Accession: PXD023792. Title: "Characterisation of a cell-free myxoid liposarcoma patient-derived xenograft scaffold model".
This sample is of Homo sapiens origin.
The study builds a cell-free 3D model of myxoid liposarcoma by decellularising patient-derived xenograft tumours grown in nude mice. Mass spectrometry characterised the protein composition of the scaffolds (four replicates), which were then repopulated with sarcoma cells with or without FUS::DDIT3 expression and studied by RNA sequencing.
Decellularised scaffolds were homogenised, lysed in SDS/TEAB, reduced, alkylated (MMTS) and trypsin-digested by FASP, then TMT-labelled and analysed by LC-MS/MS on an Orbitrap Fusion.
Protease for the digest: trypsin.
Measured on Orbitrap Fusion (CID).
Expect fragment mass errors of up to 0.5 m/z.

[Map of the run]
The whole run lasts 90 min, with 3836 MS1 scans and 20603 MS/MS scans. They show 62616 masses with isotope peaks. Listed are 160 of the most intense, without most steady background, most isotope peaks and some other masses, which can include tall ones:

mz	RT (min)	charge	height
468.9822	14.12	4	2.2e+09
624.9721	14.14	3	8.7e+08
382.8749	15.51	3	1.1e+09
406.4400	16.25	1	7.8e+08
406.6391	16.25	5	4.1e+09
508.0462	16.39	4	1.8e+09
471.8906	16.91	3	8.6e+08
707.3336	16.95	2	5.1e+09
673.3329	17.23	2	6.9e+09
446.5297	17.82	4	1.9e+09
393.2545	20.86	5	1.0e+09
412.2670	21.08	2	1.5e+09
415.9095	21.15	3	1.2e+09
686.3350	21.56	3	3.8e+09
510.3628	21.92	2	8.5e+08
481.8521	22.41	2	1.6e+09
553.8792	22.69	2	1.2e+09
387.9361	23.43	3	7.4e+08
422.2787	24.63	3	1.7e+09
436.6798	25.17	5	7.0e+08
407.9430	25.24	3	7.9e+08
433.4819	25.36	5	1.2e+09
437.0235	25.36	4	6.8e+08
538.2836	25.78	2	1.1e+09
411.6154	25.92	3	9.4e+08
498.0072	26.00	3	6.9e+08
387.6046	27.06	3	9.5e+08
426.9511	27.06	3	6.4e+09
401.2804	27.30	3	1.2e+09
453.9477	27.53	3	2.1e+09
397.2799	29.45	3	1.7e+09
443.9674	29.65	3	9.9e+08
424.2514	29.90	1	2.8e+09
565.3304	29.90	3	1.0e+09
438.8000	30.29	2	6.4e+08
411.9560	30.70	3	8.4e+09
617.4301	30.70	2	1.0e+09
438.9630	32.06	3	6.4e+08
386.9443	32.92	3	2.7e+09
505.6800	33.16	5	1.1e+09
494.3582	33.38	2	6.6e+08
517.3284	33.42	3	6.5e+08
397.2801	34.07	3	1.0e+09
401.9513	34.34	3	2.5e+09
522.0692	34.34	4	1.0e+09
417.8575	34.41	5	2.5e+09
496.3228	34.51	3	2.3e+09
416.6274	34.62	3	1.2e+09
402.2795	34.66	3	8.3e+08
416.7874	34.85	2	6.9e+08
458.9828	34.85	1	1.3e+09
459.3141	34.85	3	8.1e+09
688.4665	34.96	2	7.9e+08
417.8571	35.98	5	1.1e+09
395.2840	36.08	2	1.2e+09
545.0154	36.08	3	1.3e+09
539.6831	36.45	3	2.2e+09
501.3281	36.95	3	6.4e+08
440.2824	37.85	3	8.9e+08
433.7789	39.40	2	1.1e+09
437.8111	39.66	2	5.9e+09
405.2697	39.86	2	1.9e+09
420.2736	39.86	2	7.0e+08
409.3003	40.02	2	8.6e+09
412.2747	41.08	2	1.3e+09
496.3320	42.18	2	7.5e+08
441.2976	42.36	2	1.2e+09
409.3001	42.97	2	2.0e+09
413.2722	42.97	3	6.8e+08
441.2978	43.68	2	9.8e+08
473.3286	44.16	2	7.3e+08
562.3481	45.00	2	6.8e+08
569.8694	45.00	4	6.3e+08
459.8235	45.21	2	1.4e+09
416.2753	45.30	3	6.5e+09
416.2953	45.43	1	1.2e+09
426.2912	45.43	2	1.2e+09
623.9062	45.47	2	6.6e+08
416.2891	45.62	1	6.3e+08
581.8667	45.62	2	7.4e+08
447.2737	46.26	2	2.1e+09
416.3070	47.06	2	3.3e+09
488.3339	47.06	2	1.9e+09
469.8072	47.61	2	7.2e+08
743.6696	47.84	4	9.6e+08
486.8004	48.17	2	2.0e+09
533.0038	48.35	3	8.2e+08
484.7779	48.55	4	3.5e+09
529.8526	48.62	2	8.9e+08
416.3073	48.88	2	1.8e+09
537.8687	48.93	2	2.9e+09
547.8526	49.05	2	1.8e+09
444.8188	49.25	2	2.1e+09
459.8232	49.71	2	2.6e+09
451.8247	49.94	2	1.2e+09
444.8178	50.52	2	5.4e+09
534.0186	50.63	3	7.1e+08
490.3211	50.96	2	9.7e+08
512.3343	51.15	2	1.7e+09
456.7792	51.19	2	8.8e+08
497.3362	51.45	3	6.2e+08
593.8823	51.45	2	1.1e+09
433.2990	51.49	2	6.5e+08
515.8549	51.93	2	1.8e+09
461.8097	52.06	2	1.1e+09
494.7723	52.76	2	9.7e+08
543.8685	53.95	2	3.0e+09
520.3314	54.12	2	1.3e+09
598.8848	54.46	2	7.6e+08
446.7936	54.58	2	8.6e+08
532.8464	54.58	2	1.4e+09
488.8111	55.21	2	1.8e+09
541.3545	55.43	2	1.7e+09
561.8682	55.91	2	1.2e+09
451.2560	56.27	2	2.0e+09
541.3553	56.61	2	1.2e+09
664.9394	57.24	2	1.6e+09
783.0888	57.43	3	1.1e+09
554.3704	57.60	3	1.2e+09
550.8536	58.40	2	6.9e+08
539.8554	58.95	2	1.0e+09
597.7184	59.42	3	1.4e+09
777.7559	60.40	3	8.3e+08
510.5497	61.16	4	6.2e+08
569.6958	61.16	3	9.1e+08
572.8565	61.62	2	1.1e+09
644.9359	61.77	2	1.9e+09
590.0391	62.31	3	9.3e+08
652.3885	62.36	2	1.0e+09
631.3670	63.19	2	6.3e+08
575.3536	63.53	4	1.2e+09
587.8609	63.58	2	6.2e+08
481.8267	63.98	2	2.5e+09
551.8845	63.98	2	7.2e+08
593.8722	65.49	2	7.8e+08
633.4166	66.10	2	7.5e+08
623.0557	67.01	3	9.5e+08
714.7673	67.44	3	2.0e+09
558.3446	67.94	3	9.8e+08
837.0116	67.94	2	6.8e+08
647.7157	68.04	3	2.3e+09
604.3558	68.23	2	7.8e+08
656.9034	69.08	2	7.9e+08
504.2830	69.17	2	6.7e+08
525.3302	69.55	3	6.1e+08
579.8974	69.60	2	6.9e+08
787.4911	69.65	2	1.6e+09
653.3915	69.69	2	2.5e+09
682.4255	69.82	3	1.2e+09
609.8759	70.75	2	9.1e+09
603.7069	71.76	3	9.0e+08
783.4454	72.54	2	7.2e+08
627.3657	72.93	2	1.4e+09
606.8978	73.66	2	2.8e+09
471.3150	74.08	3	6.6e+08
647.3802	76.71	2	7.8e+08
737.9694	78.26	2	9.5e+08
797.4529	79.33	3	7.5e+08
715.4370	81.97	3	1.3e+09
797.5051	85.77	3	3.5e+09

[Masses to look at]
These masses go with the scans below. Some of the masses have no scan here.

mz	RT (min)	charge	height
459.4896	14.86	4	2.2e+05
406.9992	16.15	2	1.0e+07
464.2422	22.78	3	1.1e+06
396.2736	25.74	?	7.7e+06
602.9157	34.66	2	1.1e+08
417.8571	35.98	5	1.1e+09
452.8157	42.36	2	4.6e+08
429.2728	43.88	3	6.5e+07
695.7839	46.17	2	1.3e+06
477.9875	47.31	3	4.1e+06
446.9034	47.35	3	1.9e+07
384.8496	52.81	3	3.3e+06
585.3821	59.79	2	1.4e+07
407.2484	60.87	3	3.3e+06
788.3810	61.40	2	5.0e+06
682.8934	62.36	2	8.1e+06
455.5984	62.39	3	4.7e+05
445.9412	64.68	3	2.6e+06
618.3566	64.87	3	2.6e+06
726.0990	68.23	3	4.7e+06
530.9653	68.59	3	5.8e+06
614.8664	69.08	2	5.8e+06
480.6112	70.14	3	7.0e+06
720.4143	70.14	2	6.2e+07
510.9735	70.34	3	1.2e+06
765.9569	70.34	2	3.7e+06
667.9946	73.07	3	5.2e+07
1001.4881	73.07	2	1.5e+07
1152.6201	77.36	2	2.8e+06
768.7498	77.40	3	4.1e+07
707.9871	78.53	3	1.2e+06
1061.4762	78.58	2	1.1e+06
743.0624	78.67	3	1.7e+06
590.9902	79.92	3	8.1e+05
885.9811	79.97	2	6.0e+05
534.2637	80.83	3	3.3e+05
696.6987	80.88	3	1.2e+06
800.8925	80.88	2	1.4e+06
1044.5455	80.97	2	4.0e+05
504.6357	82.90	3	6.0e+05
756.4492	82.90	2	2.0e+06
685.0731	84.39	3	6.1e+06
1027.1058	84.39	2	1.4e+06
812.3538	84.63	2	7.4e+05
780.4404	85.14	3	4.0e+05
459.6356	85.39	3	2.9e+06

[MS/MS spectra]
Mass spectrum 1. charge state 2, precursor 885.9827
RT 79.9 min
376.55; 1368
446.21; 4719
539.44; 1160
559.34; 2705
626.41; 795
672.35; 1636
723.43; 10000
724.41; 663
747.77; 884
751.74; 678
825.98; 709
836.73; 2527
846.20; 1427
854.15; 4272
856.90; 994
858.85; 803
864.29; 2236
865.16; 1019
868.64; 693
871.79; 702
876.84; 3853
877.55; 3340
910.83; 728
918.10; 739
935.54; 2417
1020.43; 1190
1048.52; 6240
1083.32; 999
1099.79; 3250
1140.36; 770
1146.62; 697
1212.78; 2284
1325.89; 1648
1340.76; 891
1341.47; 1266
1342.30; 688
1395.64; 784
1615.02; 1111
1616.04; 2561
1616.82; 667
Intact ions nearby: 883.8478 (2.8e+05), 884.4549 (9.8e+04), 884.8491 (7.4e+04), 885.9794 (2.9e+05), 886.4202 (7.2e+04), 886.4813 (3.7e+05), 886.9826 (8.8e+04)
Top hit: (+229.16)-TDILC(+45.99)NLPSYK(+229.16)
ID confidence: 0.99
Lower-ranked matches: nothing close
Peak labels:
y1+: 376.55
b2+: 446.21
y2+: 539.44
b3+: 559.34
y3+: 626.41
b4+: 672.35
y4+: 723.43
y4+ M+1: 724.41
y5+: 836.73
prec-H2O++: 876.84
b6+: 935.54
b7+: 1048.52
y7+: 1099.79
y8+: 1212.78
y9+: 1325.89
b10+: 1395.64

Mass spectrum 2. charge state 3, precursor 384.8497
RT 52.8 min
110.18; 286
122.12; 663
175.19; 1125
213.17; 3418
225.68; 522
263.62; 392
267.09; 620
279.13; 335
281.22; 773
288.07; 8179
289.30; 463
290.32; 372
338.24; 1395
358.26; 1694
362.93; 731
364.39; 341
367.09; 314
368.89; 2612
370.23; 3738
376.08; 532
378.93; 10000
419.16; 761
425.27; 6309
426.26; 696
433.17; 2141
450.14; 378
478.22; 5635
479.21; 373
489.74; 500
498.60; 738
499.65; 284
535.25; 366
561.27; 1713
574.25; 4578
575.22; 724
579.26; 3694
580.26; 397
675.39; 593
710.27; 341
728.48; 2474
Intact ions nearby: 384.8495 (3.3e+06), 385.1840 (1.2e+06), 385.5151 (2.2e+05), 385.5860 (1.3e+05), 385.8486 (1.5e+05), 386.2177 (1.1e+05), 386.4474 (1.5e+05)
Top hit: (+229.16)-C(+45.99)VTC(+45.99)HLR
ID confidence: 0.99
Lower-ranked matches: nothing close
Peak labels:
H immonium: 110.18
y1+: 175.19
y3++: 213.17
y2+: 288.07
y5++: 338.24
y3+: 425.27
y3+ M+1: 426.26
b5++: 433.17
a2+: 450.14
b2+: 478.22
b2+ M+1: 479.21
b6++: 489.74
b3-H2O+: 561.27
y4+: 574.25
y4+ M+1: 575.22
b3+: 579.26
b3+ M+1: 580.26
y5+: 675.39
b4-H2O+: 710.27
b4+: 728.48

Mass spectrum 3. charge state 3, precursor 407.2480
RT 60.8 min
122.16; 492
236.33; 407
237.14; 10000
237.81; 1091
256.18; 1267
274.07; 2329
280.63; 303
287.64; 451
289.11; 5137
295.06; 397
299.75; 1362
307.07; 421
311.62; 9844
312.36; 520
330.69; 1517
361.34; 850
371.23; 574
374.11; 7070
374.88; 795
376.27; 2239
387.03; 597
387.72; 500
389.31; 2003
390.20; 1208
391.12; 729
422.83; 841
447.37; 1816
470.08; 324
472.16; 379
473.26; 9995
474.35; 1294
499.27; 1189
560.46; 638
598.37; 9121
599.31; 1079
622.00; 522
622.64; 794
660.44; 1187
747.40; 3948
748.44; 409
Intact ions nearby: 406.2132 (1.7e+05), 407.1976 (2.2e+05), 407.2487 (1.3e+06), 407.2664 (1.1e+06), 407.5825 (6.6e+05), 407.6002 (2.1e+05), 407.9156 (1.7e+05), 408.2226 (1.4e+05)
Top hit: (+229.16)-IESTSPK(+229.16)
ID confidence: 0.70
Lower-ranked matches: (+229.16)-LESTSPK(+229.16) - 0.10; (+229.16)-AVVVC(+45.99)PK(+229.16) - 0.05; anything else - 0.15
Peak labels (first sequence):
b4++: 330.69
b5++: 374.11
y1+: 376.27
b6++: 422.83
b2+: 472.16
y2+: 473.26
y2+ M+1: 474.35
y3+: 560.46
b4+: 660.44
b5+: 747.40

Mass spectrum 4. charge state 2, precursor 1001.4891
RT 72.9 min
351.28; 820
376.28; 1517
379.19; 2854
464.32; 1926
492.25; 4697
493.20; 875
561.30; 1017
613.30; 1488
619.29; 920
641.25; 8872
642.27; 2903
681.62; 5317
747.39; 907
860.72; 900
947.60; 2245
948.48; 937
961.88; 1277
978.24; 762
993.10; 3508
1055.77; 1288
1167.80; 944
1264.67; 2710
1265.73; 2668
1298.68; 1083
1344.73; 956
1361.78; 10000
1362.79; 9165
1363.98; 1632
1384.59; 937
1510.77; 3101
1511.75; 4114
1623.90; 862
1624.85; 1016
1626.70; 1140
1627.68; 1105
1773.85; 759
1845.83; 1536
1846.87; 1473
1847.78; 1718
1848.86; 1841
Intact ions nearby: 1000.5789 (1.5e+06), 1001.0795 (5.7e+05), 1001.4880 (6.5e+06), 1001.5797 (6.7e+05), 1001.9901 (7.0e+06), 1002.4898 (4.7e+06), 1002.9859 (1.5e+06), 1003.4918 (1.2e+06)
Top hit: (+229.16)-C(+45.99)IC(+45.99)PPGYSLQNEK(+229.16)
ID confidence: 0.99
Lower-ranked matches: nothing close
Peak labels:
a1+: 351.28
y1+: 376.28
b1+: 379.19
a2+: 464.32
b2+: 492.25
b2+ M+1: 493.20
a3+: 613.30
y3+: 619.29
b3+: 641.25
b3+ M+1: 642.27
y10++: 681.62
y4+: 747.39
y6+: 947.60
y6+ M+1: 948.48
y8+: 1167.80
y9+: 1264.67
y9+ M+1: 1265.73
y10-NH3+: 1344.73
y10+: 1361.78
y10+ M+1: 1362.79
y11+: 1510.77
y12+: 1623.90
y12+ M+1: 1624.85
b12+: 1626.70
b12+ M+1: 1627.68

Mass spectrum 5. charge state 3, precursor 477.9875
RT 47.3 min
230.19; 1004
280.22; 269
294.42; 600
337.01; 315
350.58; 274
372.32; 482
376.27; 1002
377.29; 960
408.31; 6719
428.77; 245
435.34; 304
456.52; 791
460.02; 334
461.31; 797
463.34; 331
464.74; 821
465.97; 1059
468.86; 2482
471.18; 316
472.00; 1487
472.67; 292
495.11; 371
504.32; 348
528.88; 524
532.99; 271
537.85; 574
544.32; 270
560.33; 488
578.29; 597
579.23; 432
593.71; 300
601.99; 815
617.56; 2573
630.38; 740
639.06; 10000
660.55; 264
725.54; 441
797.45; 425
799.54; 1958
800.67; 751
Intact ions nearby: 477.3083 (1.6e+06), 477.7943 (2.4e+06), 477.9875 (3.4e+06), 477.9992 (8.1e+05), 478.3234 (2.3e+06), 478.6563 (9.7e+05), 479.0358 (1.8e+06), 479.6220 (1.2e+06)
Top hit: (+229.16)-K(+229.16)LDGLAK(+229.16)
ID confidence: 0.55
Lower-ranked matches: (+229.16)-EVK(+229.16)GALK(+229.16) - 0.30
Peak labels (first sequence):
y1+: 376.27
b3++: 408.31
prec-H2O+++: 472.00
b6++: 528.88
y3+: 560.33
y4+: 617.56

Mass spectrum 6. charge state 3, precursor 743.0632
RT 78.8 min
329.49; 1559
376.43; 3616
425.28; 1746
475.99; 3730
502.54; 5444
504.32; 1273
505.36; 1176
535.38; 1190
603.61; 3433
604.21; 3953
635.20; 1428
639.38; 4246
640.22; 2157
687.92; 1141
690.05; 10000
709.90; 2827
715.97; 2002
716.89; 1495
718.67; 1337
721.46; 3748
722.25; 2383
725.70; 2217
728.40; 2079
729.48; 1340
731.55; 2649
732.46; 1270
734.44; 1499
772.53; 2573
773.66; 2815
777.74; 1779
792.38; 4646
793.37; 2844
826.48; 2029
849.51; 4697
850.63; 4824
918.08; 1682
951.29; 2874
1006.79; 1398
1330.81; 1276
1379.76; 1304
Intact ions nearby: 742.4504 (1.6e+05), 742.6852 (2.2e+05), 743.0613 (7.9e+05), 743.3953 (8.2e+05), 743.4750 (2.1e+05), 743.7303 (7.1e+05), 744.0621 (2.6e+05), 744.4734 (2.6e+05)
Top hit: (+229.16)-C(+45.99)NSVLPGFIATPM(+15.99)TQK(+229.16)
ID confidence: 0.90
Lower-ranked matches: nothing close
Peak labels:
y1+: 376.43
y5++: 425.28
y6++: 475.99
y2+: 504.32
b9++: 604.21
b10++: 639.38
b11++: 690.05
y11++: 718.67
y4-H2O+: 734.44
b5+: 792.38
b5+ M+1: 793.37
y5+: 849.51

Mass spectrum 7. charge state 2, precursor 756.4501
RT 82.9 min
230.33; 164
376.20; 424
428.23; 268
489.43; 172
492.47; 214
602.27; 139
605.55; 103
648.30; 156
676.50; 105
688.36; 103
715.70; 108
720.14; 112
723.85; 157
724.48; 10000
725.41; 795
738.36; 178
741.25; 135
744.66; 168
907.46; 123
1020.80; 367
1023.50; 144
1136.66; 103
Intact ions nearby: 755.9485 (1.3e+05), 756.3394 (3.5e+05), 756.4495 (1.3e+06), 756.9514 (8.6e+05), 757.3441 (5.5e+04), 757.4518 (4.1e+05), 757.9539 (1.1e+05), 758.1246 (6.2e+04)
Top hit: (+229.16)-M(+15.99)DLFSALIK(+229.16)
ID confidence: 0.90
Lower-ranked matches: nothing close
Peak labels:
y1+: 376.20
y2+: 489.43
b2+: 492.47
a4+: 724.48
y7+: 1020.80
b8+: 1136.66

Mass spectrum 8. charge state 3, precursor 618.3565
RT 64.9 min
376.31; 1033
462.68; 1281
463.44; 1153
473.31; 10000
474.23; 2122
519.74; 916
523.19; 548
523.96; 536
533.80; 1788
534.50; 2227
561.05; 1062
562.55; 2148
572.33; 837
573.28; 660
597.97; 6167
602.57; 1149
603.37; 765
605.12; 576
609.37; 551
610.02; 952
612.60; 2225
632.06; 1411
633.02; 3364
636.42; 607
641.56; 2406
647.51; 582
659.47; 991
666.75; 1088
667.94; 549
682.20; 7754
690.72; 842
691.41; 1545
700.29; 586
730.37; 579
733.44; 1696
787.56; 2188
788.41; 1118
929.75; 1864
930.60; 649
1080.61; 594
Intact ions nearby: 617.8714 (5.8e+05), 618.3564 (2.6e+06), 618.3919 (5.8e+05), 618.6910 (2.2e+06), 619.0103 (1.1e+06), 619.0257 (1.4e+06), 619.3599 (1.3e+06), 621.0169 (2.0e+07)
Top hit: (+229.16)-LC(+45.99)QIPVHGASVPK(+229.16)
ID confidence: 0.99
Lower-ranked matches: nothing close
Peak labels:
y1+: 376.31
y7++: 462.68
y2+: 473.31
y2+ M+1: 474.23
b7++: 533.80
y9++: 561.05
b8++: 562.55
y3+: 572.33
b9++: 597.97
prec-H2O+++: 612.60
b10++: 641.56
y4+: 659.47
b11++: 690.72
b4+: 733.44
y6+: 787.56
y6+ M+1: 788.41

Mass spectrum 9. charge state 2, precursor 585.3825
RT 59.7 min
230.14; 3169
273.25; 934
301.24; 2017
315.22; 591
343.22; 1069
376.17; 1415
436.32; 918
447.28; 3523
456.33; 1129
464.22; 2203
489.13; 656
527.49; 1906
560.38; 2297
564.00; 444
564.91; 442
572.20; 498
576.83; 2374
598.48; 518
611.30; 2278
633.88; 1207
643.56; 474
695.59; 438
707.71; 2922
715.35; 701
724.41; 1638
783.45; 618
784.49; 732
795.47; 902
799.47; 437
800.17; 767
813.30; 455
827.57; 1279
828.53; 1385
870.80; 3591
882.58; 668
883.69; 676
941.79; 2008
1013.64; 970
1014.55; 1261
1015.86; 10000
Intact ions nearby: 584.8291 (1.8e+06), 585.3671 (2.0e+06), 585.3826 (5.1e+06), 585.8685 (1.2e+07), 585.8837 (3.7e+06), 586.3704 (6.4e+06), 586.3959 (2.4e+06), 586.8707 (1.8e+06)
Top hit: (+229.16)-LLAAGQVIR
ID confidence: 0.90
Lower-ranked matches: nothing close
Peak labels:
a1+: 315.22
b1+: 343.22
b2+: 456.33
b3+: 527.49
y5+: 572.20
b4+: 598.48
y6+: 643.56
b6+: 783.45
y8+: 827.57
b7+: 882.58

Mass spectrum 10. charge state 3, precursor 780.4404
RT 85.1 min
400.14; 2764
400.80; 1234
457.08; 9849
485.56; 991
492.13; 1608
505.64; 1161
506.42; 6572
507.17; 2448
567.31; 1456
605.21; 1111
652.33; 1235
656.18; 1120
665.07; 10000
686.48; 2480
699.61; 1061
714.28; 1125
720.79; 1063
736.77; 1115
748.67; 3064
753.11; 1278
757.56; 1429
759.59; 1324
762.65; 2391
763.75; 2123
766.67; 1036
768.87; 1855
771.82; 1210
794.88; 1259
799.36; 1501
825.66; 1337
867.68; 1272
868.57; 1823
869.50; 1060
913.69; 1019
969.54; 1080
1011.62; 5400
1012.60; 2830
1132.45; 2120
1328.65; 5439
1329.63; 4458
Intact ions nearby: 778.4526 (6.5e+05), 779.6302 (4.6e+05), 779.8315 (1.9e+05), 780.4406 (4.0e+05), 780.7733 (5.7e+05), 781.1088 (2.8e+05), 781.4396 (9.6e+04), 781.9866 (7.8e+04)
Top hit: (+229.16)-VLPM(+15.99)LLVPVPAEAM(+15.99)GQLGSR
ID confidence: 0.90
Lower-ranked matches: nothing close
Peak labels:
b6++: 457.08
b7++: 506.42
y13++: 665.07
b4+: 686.48
y14++: 714.28
b12++: 753.11
b5+: 799.36
b7+: 1011.62
b7+ M+1: 1012.60
y11+: 1132.45
y13+: 1328.65
y13+ M+1: 1329.63

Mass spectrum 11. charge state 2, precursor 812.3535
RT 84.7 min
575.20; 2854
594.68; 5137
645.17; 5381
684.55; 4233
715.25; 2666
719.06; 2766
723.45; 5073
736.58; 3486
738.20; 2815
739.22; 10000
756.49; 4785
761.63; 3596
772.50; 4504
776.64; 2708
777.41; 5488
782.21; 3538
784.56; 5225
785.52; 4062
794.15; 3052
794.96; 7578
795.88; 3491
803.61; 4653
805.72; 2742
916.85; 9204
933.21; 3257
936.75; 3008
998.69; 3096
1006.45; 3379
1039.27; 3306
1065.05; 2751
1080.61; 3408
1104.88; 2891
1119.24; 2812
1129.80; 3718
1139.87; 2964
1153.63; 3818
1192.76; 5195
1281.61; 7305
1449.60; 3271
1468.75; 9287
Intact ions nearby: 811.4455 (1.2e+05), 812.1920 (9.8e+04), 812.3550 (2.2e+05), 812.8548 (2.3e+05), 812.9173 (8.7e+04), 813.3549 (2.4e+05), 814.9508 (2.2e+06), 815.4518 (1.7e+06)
Top hit: (+229.16)-IQC(+45.99)FC(+45.99)FEEQR
ID confidence: 0.90
Lower-ranked matches: nothing close
Peak labels:
prec-H2O++: 803.61
y8+: 1153.63
b7+: 1192.76
y9+: 1281.61
b9+: 1449.60

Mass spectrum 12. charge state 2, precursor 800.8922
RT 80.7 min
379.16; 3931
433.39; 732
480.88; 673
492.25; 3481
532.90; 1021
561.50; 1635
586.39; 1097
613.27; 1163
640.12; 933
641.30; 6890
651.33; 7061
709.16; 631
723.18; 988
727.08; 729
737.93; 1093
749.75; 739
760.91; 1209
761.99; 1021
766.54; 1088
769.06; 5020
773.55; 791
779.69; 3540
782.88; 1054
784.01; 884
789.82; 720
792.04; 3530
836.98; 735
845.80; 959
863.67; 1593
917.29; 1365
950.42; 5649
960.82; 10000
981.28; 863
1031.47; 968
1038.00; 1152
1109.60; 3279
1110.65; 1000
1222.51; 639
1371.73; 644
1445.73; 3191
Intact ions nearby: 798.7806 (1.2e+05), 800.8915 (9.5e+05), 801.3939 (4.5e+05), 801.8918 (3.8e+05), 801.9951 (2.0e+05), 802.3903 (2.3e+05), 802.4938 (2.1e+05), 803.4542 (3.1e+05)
Top hit: (+229.16)-C(+45.99)LC(+45.99)PPDFAGK(+229.16)
ID confidence: 0.99
Lower-ranked matches: nothing close
Peak labels:
b1+: 379.16
y2+: 433.39
y7++: 480.88
b2+: 492.25
a3+: 613.27
b3+: 641.30
y4+: 651.33
y5+: 766.54
prec-H2O++: 792.04
y6+: 863.67
b6+: 950.42
y7+: 960.82
y8+: 1109.60
y8+ M+1: 1110.65
y9+: 1222.51

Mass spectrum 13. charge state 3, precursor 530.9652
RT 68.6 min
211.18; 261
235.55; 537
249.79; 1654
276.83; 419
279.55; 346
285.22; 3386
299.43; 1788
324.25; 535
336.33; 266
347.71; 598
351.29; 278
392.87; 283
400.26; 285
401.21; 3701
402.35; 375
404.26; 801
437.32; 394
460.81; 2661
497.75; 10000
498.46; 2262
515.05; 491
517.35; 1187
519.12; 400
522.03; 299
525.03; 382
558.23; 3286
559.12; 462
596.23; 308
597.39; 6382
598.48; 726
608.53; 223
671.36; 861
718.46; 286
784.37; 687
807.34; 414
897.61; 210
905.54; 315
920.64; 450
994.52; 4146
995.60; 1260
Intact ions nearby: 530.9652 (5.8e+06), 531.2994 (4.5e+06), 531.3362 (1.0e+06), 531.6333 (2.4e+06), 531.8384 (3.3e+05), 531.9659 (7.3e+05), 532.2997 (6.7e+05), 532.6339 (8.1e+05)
Top hit: (+229.16)-GNPVPILIPC(+45.99)HR
ID confidence: 0.99
Lower-ranked matches: nothing close
Peak labels:
b3++: 249.79
y5++: 336.33
y6++: 392.87
b2+: 401.21
b2+ M+1: 402.35
b6++: 404.26
b7++: 460.81
y8++: 497.75
b8++: 517.35
y4+: 558.23
y4+ M+1: 559.12
b4+: 597.39
b4+ M+1: 598.48
y5+: 671.36
y6+: 784.37
b6+: 807.34
y7+: 897.61
b7+: 920.64
y8+: 994.52
y8+ M+1: 995.60

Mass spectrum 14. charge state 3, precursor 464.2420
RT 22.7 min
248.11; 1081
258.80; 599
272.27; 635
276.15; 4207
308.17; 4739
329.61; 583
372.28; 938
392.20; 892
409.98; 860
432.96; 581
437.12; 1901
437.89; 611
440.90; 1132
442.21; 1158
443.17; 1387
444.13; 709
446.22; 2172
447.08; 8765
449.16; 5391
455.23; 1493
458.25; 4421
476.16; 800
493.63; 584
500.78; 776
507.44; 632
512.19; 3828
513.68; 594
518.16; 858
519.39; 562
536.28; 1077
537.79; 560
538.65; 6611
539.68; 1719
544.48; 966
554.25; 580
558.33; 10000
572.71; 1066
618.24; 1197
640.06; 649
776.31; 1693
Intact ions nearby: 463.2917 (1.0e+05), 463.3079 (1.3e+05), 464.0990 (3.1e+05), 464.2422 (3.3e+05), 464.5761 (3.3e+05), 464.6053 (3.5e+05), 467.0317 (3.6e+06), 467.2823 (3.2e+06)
Top hit: (+229.16)-RNDEELETR
ID confidence: 0.95
Lower-ranked matches: nothing close
Peak labels:
y2+: 276.15
b3++: 308.17
b5++ or y7-H2O++: 437.12
y7++: 446.22
prec-H2O+++: 458.25
b6++: 493.63
y4+: 518.16
b7++: 558.33
y6+: 776.31

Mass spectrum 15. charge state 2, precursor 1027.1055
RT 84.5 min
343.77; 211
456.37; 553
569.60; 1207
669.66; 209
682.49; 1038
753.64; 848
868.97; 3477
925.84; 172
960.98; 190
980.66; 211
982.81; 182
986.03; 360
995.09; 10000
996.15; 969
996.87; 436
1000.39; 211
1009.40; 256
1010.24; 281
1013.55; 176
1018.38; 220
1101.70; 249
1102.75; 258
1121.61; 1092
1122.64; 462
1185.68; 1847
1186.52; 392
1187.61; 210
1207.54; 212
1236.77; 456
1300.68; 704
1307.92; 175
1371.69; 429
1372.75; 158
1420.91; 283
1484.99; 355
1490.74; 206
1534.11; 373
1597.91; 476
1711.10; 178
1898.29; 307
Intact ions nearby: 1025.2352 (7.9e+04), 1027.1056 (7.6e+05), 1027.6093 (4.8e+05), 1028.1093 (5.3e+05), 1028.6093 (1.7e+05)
Top hit: (+229.16)-LIILAN(+0.98)GGPQALVQIM(+15.99)R
ID confidence: 0.98
Lower-ranked matches: nothing close
Peak labels:
b2+: 456.37
b3+: 569.60
b4+: 682.49
b5+: 753.64
prec-H2O++: 1018.38
y11+: 1185.68
y11+ M+1: 1186.52
y12+: 1300.68
y13+: 1371.69
y13+ M+1: 1372.75
y14+: 1484.99
y15+: 1597.91

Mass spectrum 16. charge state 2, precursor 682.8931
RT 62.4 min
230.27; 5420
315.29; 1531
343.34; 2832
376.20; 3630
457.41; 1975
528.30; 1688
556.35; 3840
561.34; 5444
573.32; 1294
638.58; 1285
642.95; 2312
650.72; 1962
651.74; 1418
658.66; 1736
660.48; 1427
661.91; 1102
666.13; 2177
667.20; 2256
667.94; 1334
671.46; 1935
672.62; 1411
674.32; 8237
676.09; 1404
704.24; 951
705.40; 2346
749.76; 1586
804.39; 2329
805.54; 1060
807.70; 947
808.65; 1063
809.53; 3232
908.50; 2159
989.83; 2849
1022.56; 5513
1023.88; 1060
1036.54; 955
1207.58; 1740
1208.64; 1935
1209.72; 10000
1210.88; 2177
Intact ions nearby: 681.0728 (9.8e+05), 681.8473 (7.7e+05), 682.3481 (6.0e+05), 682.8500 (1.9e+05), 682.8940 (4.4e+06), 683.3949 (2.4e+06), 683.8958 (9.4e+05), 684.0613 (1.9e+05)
Top hit: (+229.16)-INVC(+45.99)VGQK(+229.16)
ID confidence: 0.99
Lower-ranked matches: nothing close
Peak labels:
a1+: 315.29
b1+: 343.34
y1+: 376.20
b2+: 457.41
a3+: 528.30
b3+: 556.35
y3+: 561.34
y4+: 660.48
prec-H2O++: 674.32
b4+: 705.40
b5+: 804.39
b5+ M+1: 805.54
y5+: 809.53
y6+: 908.50
y7+: 1022.56

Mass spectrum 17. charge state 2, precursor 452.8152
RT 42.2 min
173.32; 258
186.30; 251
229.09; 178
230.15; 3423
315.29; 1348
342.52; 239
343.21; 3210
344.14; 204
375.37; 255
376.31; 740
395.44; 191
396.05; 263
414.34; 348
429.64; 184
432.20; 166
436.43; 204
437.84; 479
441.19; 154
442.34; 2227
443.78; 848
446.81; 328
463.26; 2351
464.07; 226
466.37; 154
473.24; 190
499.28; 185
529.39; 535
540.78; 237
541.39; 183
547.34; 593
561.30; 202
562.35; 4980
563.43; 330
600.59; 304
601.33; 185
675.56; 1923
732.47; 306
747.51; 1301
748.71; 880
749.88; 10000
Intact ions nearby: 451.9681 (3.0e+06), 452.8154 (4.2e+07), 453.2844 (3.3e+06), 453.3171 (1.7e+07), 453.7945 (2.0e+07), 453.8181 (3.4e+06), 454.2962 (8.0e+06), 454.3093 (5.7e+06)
Top hit: no peptide assigned

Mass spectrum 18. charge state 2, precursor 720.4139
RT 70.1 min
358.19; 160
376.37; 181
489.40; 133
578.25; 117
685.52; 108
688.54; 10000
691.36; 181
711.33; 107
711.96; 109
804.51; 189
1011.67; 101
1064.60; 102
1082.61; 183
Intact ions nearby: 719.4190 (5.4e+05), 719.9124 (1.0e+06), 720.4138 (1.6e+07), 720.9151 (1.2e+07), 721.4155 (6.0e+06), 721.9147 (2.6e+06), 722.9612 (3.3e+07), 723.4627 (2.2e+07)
Top hit: (+229.16)-QAC(+45.99)ILM(+15.99)IK(+229.16)
ID confidence: 0.90
Lower-ranked matches: nothing close
Peak labels:
y1+: 376.37
y2+: 489.40
b3+: 578.25
b4+: 691.36
b5+: 804.51

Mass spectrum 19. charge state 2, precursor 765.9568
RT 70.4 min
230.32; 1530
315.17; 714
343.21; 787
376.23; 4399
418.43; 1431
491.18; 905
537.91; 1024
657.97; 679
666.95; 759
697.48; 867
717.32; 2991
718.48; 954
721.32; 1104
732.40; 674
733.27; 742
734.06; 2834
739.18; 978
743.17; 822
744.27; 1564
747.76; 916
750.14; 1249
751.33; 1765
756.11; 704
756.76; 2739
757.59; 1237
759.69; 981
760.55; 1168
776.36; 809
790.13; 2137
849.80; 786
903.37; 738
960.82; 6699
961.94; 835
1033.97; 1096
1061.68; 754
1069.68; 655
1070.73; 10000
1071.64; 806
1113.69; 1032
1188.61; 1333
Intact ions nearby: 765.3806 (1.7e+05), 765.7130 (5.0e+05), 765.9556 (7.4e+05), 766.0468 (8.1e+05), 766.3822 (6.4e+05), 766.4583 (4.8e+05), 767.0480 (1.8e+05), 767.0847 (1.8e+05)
Top hit: (+229.16)-IQLLISTDATAR
ID confidence: 0.90
Lower-ranked matches: nothing close
Peak labels:
a1+: 315.17
b1+: 343.21
b4+: 697.48
y7+: 721.32
prec-H2O++: 756.76
b8+: 1113.69
y11+: 1188.61

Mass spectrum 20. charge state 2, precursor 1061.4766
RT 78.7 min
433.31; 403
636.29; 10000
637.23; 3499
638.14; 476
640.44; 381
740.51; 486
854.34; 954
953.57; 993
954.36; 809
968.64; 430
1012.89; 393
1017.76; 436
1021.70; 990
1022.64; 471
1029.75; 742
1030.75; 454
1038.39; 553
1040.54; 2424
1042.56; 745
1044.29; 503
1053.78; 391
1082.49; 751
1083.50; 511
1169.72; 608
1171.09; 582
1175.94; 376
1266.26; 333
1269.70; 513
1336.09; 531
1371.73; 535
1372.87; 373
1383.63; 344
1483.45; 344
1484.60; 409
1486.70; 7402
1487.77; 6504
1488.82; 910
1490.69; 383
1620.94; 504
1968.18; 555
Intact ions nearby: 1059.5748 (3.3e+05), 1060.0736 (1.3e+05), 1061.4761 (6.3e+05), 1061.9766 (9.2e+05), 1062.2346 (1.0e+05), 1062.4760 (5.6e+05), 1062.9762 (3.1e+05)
Top hit: (+229.16)-FLC(+45.99)TGGVSPYADPNTC(+45.99)R
ID confidence: 0.90
Lower-ranked matches: nothing close
Peak labels:
y5+: 636.29
y5+ M+1: 637.23
b4+: 740.51
b6+: 854.34
b7+: 953.57
b8+: 1040.54
y9+: 1082.49
y9+ M+1: 1083.50
b11+: 1371.73
b11+ M+1: 1372.87
b12+: 1486.70
b12+ M+1: 1487.77

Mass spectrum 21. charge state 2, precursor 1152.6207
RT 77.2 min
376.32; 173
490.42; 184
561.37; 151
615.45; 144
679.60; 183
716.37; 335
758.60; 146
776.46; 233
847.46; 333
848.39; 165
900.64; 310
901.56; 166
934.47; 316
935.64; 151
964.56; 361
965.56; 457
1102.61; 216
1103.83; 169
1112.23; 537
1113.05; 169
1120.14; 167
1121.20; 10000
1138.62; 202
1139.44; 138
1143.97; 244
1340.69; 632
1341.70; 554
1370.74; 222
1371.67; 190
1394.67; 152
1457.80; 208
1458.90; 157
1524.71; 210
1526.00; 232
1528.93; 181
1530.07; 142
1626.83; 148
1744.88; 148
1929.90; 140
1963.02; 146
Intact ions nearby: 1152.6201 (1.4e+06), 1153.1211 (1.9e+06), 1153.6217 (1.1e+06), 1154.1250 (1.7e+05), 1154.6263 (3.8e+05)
Top hit: (+229.16)-IFASQASGFSDALTGM(+15.99)VK(+229.16)
ID confidence: 0.99
Lower-ranked matches: nothing close
Peak labels:
y1+: 376.32
b3+: 561.37
b5+: 776.46
b6+: 847.46
b6+ M+1: 848.39
b7+: 934.47
b7+ M+1: 935.64
y7+: 964.56
b9+: 1138.62
b9+ M+1: 1139.44
b11+: 1340.69
b11+ M+1: 1341.70
y11+: 1370.74
y11+ M+1: 1371.67
b12-NH3+: 1394.67
y12+: 1457.80
y12+ M+1: 1458.90
b13+: 1524.71

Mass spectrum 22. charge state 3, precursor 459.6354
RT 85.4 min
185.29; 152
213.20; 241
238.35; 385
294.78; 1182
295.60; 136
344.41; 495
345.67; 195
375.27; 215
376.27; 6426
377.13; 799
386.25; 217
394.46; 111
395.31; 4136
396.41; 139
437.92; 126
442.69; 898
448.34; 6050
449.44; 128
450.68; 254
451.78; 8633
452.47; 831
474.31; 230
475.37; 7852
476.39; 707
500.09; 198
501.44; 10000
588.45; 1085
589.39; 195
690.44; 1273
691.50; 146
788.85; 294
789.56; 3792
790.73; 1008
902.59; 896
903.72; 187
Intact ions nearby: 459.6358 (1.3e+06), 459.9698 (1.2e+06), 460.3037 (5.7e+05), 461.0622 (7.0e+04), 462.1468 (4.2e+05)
Top hit: (+229.16)-AFLEVLVK(+229.16)
ID confidence: 0.99
Lower-ranked matches: nothing close
Peak labels:
y2++: 238.35
y3++: 294.78
y4++: 344.41
y1+: 376.27
y1+ M+1: 377.13
b5-H2O++: 386.25
b5++: 395.31
b6-H2O++: 442.69
b2+: 448.34
b2+ M+1: 449.44
b6++: 451.78
y2+: 475.37
y2+ M+1: 476.39
b7++: 501.44
y3+: 588.45
y3+ M+1: 589.39
b4+: 690.44
b4+ M+1: 691.50
b5+: 789.56
b5+ M+1: 790.73
b6+: 902.59
b6+ M+1: 903.72

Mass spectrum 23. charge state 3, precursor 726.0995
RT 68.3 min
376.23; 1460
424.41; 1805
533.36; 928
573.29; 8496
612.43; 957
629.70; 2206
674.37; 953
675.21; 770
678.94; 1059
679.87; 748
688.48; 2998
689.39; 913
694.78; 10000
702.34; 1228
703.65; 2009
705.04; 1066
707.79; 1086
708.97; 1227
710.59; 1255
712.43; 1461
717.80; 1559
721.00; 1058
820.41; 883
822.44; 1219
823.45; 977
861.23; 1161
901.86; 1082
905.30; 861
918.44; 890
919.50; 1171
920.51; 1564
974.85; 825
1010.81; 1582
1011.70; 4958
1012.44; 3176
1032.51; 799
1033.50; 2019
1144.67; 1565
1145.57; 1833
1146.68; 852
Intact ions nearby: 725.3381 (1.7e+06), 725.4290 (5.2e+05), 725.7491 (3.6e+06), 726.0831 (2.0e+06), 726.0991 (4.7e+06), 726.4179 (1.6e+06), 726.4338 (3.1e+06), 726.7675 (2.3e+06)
Top hit: (+229.16)-AGVTC(+45.99)IVLPAENK(+229.16)K(+229.16)
ID confidence: 0.90
Lower-ranked matches: nothing close
Peak labels:
y1+: 376.23
y3++: 424.41
y6++: 573.29
y7++: 629.70
y8++: 678.94
b6+: 820.41
b7+: 919.50
b8+: 1032.51
y6+: 1144.67

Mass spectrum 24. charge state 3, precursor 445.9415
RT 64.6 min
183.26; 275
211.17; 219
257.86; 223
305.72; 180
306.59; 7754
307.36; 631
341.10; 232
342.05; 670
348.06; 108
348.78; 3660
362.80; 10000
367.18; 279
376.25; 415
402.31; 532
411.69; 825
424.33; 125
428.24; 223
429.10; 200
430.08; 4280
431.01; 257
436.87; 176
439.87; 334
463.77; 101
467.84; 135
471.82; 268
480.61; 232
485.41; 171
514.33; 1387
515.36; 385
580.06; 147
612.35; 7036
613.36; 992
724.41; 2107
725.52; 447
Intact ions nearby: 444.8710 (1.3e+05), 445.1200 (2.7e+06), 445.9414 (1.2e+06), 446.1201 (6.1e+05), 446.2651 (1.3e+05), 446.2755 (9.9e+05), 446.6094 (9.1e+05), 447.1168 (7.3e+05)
Top hit: (+229.16)-HFPIPLINR
ID confidence: 0.99
Lower-ranked matches: nothing close
Peak labels:
b2++: 257.86
y5++ or b3++: 306.59
b4++: 362.80
b1+: 367.18
y3+: 402.31
y7++ or b5++: 411.69
b2+: 514.33
y5+: 612.35
y5+ M+1: 613.36
b4+: 724.41

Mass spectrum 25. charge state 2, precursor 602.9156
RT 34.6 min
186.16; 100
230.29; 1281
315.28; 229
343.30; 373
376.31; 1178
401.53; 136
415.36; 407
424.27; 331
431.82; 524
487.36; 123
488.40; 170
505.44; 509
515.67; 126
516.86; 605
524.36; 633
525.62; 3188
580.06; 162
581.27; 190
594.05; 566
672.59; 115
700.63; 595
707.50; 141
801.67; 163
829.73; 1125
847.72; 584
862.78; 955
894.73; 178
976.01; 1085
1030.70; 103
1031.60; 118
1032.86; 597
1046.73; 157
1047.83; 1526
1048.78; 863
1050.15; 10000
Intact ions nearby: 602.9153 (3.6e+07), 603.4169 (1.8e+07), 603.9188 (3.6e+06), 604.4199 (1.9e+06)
Top hit: unidentified

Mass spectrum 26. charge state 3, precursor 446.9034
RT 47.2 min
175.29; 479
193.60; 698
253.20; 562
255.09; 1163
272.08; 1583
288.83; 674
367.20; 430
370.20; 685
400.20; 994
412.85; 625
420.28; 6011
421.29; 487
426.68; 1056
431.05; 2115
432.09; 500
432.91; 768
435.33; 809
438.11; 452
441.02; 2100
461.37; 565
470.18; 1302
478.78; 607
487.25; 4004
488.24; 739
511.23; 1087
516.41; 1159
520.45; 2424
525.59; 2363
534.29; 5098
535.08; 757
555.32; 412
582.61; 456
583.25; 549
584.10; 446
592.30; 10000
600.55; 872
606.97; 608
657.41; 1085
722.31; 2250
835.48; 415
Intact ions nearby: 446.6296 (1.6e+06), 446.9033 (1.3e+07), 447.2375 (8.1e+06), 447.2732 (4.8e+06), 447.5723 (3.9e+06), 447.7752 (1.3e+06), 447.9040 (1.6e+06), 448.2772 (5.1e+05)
Top hit: (+229.16)-RFC(+45.99)GLSQPR
ID confidence: 0.99
Lower-ranked matches: nothing close
Peak labels:
y1+: 175.29
b1++: 193.60
y2-NH3+: 255.09
y2+: 272.08
b4++: 370.20
y3+: 400.20
b5++: 426.68
prec-H2O+++: 441.02
b6-H2O++: 461.37
b6++ or y4-NH3+: 470.18
y4+: 487.25
y4+ M+1: 488.24
b2-NH3+: 516.41
b7++: 534.29
y5+: 600.55
y6+: 657.41
b4-NH3+: 722.31

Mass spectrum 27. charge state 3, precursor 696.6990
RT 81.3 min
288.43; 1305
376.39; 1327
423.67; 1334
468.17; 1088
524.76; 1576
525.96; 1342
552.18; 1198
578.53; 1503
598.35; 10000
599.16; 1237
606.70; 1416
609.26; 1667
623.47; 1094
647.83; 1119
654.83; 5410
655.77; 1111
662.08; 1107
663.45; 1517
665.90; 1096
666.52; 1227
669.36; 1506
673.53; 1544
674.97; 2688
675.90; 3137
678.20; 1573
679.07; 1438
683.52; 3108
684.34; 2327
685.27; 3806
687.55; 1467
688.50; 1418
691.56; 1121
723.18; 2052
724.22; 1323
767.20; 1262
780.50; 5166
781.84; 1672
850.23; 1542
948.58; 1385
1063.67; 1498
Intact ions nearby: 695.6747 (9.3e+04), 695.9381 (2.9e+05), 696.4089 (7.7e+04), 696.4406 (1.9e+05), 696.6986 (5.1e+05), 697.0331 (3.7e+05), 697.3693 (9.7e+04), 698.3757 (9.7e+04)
Top hit: (+229.16)-SFNLPM(+15.99)LM(+15.99)LGGGGYTIR
ID confidence: 0.99
Lower-ranked matches: nothing close
Peak labels:
y2+: 288.43
y4+: 552.18
b8++: 598.35
y5+: 609.26
b9++: 654.83
a4+: 663.45
y6+: 666.52
b10++: 683.52
b4+: 691.56
y7+: 723.18
y8+: 780.50
b16-H2O++: 948.58

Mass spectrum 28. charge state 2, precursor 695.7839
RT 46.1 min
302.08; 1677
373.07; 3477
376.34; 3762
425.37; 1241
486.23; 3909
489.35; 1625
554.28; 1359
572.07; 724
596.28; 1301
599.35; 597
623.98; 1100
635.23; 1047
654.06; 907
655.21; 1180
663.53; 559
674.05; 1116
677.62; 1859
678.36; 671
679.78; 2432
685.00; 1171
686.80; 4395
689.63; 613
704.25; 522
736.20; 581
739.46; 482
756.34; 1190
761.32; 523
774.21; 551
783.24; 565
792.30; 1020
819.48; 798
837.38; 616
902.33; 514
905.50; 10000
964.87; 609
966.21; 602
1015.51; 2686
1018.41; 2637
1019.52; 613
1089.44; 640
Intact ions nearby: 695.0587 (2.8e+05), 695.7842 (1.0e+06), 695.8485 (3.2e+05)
Top hit: DDAAIC(+45.99)TTEYSR
ID confidence: 0.99
Lower-ranked matches: nothing close
Peak labels:
b3+: 302.08
b4+: 373.07
y3+: 425.37
b5+: 486.23
y4+: 554.28
b6+: 635.23
y5+: 655.21
prec-H2O++: 686.80
b7+: 736.20
y6-NH3+: 739.46
y6+: 756.34
b8+: 837.38
y7+: 905.50
b9+: 966.21
y8+: 1018.41
y8+ M+1: 1019.52
y9+: 1089.44

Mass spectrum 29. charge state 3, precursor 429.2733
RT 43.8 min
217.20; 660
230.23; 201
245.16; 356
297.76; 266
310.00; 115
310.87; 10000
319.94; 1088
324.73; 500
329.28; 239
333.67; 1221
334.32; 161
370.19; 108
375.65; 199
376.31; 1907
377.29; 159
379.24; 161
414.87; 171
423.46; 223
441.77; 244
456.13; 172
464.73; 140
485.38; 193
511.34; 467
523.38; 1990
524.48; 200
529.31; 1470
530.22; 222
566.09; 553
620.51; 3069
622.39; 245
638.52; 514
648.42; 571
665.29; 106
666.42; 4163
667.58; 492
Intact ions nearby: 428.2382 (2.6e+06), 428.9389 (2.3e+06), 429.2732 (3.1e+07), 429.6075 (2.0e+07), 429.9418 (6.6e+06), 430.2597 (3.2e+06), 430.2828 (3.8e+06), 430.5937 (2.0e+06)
Top hit: (+229.16)-VVTHPFK(+229.16)
ID confidence: 0.99
Lower-ranked matches: nothing close
Peak labels:
y3++: 310.87
y6+++: 319.94
b4-H2O++: 324.73
b1+: 329.28
b4++: 333.67
y1+: 376.31
y1+ M+1: 377.29
b3-H2O+: 511.34
y2+: 523.38
y2+ M+1: 524.48
b3+: 529.31
b3+ M+1: 530.22
y3+: 620.51
b4-H2O+: 648.42
b4+: 666.42
b4+ M+1: 667.58

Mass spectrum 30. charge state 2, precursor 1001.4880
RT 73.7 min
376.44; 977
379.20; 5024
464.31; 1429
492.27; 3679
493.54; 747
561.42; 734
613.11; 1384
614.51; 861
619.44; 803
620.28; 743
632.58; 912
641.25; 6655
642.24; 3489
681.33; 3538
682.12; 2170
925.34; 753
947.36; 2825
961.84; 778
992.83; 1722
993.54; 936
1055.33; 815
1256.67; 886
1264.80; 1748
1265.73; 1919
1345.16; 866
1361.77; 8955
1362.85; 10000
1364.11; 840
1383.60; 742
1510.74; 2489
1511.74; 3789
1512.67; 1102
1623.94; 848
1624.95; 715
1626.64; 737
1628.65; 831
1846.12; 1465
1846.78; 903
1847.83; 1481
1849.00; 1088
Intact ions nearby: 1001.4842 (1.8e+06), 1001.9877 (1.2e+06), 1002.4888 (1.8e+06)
Same precursor as scan 4. Recurring here: that scan's y1+, y3+, y6+, y9+, y10+, y10++, y11+ and y12+.
Top hit: (+229.16)-C(+45.99)IC(+45.99)PPGYSLQNEK(+229.16)
ID confidence: 0.99
Lower-ranked matches: nothing close
Peak labels:
y1+: 376.44
b1+: 379.20
a2+: 464.31
b2+: 492.27
y3+: 619.44
b3+: 641.25
b3+ M+1: 642.24
y10++: 681.33
y6+: 947.36
prec-H2O++: 992.83
b7+: 1055.33
y9+: 1264.80
y10+: 1361.77
b10+: 1383.60
y11+: 1510.74
y12+: 1623.94
y12+ M+1: 1624.95
b12+: 1626.64

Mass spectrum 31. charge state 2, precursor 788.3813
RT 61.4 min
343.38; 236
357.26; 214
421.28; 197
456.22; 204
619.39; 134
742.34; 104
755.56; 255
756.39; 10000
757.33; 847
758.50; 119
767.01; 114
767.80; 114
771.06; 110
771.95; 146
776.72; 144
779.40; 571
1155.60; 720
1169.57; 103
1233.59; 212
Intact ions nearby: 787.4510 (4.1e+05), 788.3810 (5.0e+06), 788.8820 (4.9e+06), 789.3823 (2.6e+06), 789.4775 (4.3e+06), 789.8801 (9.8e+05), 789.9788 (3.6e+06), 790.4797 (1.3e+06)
Top hit: (+229.16)-ILYSQC(+45.99)GDVM(+15.99)R
ID confidence: 0.90
Lower-ranked matches: nothing close
Peak labels:
b1+: 343.38
y3+: 421.28
b2+: 456.22
prec-H2O++: 779.40
b8+: 1155.60
y10+: 1233.59

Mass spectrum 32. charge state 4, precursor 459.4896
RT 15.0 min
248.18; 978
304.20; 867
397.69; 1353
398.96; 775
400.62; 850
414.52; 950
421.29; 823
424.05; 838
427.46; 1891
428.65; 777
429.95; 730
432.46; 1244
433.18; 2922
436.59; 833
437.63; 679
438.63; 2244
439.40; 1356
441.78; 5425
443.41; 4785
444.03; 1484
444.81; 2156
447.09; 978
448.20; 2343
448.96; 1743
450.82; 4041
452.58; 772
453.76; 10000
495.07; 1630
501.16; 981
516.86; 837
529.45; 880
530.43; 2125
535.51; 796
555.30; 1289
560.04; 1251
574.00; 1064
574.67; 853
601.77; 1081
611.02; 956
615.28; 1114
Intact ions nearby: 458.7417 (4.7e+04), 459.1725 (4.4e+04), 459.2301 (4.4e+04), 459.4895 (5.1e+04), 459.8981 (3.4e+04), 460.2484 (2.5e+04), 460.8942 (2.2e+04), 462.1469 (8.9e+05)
Top hit: no peptide assigned

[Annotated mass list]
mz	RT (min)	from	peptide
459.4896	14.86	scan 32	no label
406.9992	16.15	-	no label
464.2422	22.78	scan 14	(+229.16)-RNDEELETR
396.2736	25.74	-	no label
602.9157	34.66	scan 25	no label
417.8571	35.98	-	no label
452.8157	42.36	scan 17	no label
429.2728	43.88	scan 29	(+229.16)-VVTHPFK(+229.16)
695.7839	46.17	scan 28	DDAAIC(+45.99)TTEYSR
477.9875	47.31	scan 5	(+229.16)-K(+229.16)LDGLAK(+229.16) (uncertain)
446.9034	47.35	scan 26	(+229.16)-RFC(+45.99)GLSQPR
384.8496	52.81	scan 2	(+229.16)-C(+45.99)VTC(+45.99)HLR
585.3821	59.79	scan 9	(+229.16)-LLAAGQVIR
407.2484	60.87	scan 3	(+229.16)-IESTSPK(+229.16) (uncertain)
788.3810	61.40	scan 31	(+229.16)-ILYSQC(+45.99)GDVM(+15.99)R
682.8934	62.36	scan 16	(+229.16)-INVC(+45.99)VGQK(+229.16)
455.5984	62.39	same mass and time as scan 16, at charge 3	(+229.16)-INVC(+45.99)VGQK(+229.16)
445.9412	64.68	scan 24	(+229.16)-HFPIPLINR
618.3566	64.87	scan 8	(+229.16)-LC(+45.99)QIPVHGASVPK(+229.16)
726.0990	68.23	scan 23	(+229.16)-AGVTC(+45.99)IVLPAENK(+229.16)K(+229.16)
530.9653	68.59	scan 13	(+229.16)-GNPVPILIPC(+45.99)HR
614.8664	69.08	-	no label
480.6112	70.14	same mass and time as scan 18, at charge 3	(+229.16)-QAC(+45.99)ILM(+15.99)IK(+229.16)
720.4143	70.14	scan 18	(+229.16)-QAC(+45.99)ILM(+15.99)IK(+229.16)
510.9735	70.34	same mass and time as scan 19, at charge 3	(+229.16)-IQLLISTDATAR
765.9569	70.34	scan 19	(+229.16)-IQLLISTDATAR
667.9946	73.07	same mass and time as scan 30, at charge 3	(+229.16)-C(+45.99)IC(+45.99)PPGYSLQNEK(+229.16)
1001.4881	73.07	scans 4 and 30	(+229.16)-C(+45.99)IC(+45.99)PPGYSLQNEK(+229.16)
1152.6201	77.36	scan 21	(+229.16)-IFASQASGFSDALTGM(+15.99)VK(+229.16)
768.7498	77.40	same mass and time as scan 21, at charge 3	(+229.16)-IFASQASGFSDALTGM(+15.99)VK(+229.16)
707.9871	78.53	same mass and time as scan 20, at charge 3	(+229.16)-FLC(+45.99)TGGVSPYADPNTC(+45.99)R
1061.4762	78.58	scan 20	(+229.16)-FLC(+45.99)TGGVSPYADPNTC(+45.99)R
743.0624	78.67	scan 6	(+229.16)-C(+45.99)NSVLPGFIATPM(+15.99)TQK(+229.16)
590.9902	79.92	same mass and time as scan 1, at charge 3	(+229.16)-TDILC(+45.99)NLPSYK(+229.16)
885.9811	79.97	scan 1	(+229.16)-TDILC(+45.99)NLPSYK(+229.16)
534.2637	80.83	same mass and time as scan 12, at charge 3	(+229.16)-C(+45.99)LC(+45.99)PPDFAGK(+229.16)
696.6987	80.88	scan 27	(+229.16)-SFNLPM(+15.99)LM(+15.99)LGGGGYTIR
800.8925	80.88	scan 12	(+229.16)-C(+45.99)LC(+45.99)PPDFAGK(+229.16)
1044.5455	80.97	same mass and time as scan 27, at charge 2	(+229.16)-SFNLPM(+15.99)LM(+15.99)LGGGGYTIR
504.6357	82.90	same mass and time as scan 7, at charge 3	(+229.16)-M(+15.99)DLFSALIK(+229.16)
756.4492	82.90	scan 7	(+229.16)-M(+15.99)DLFSALIK(+229.16)
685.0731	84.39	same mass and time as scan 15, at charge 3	(+229.16)-LIILAN(+0.98)GGPQALVQIM(+15.99)R
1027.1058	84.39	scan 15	(+229.16)-LIILAN(+0.98)GGPQALVQIM(+15.99)R
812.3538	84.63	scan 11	(+229.16)-IQC(+45.99)FC(+45.99)FEEQR
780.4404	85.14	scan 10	(+229.16)-VLPM(+15.99)LLVPVPAEAM(+15.99)GQLGSR
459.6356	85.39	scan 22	(+229.16)-AFLEVLVK(+229.16)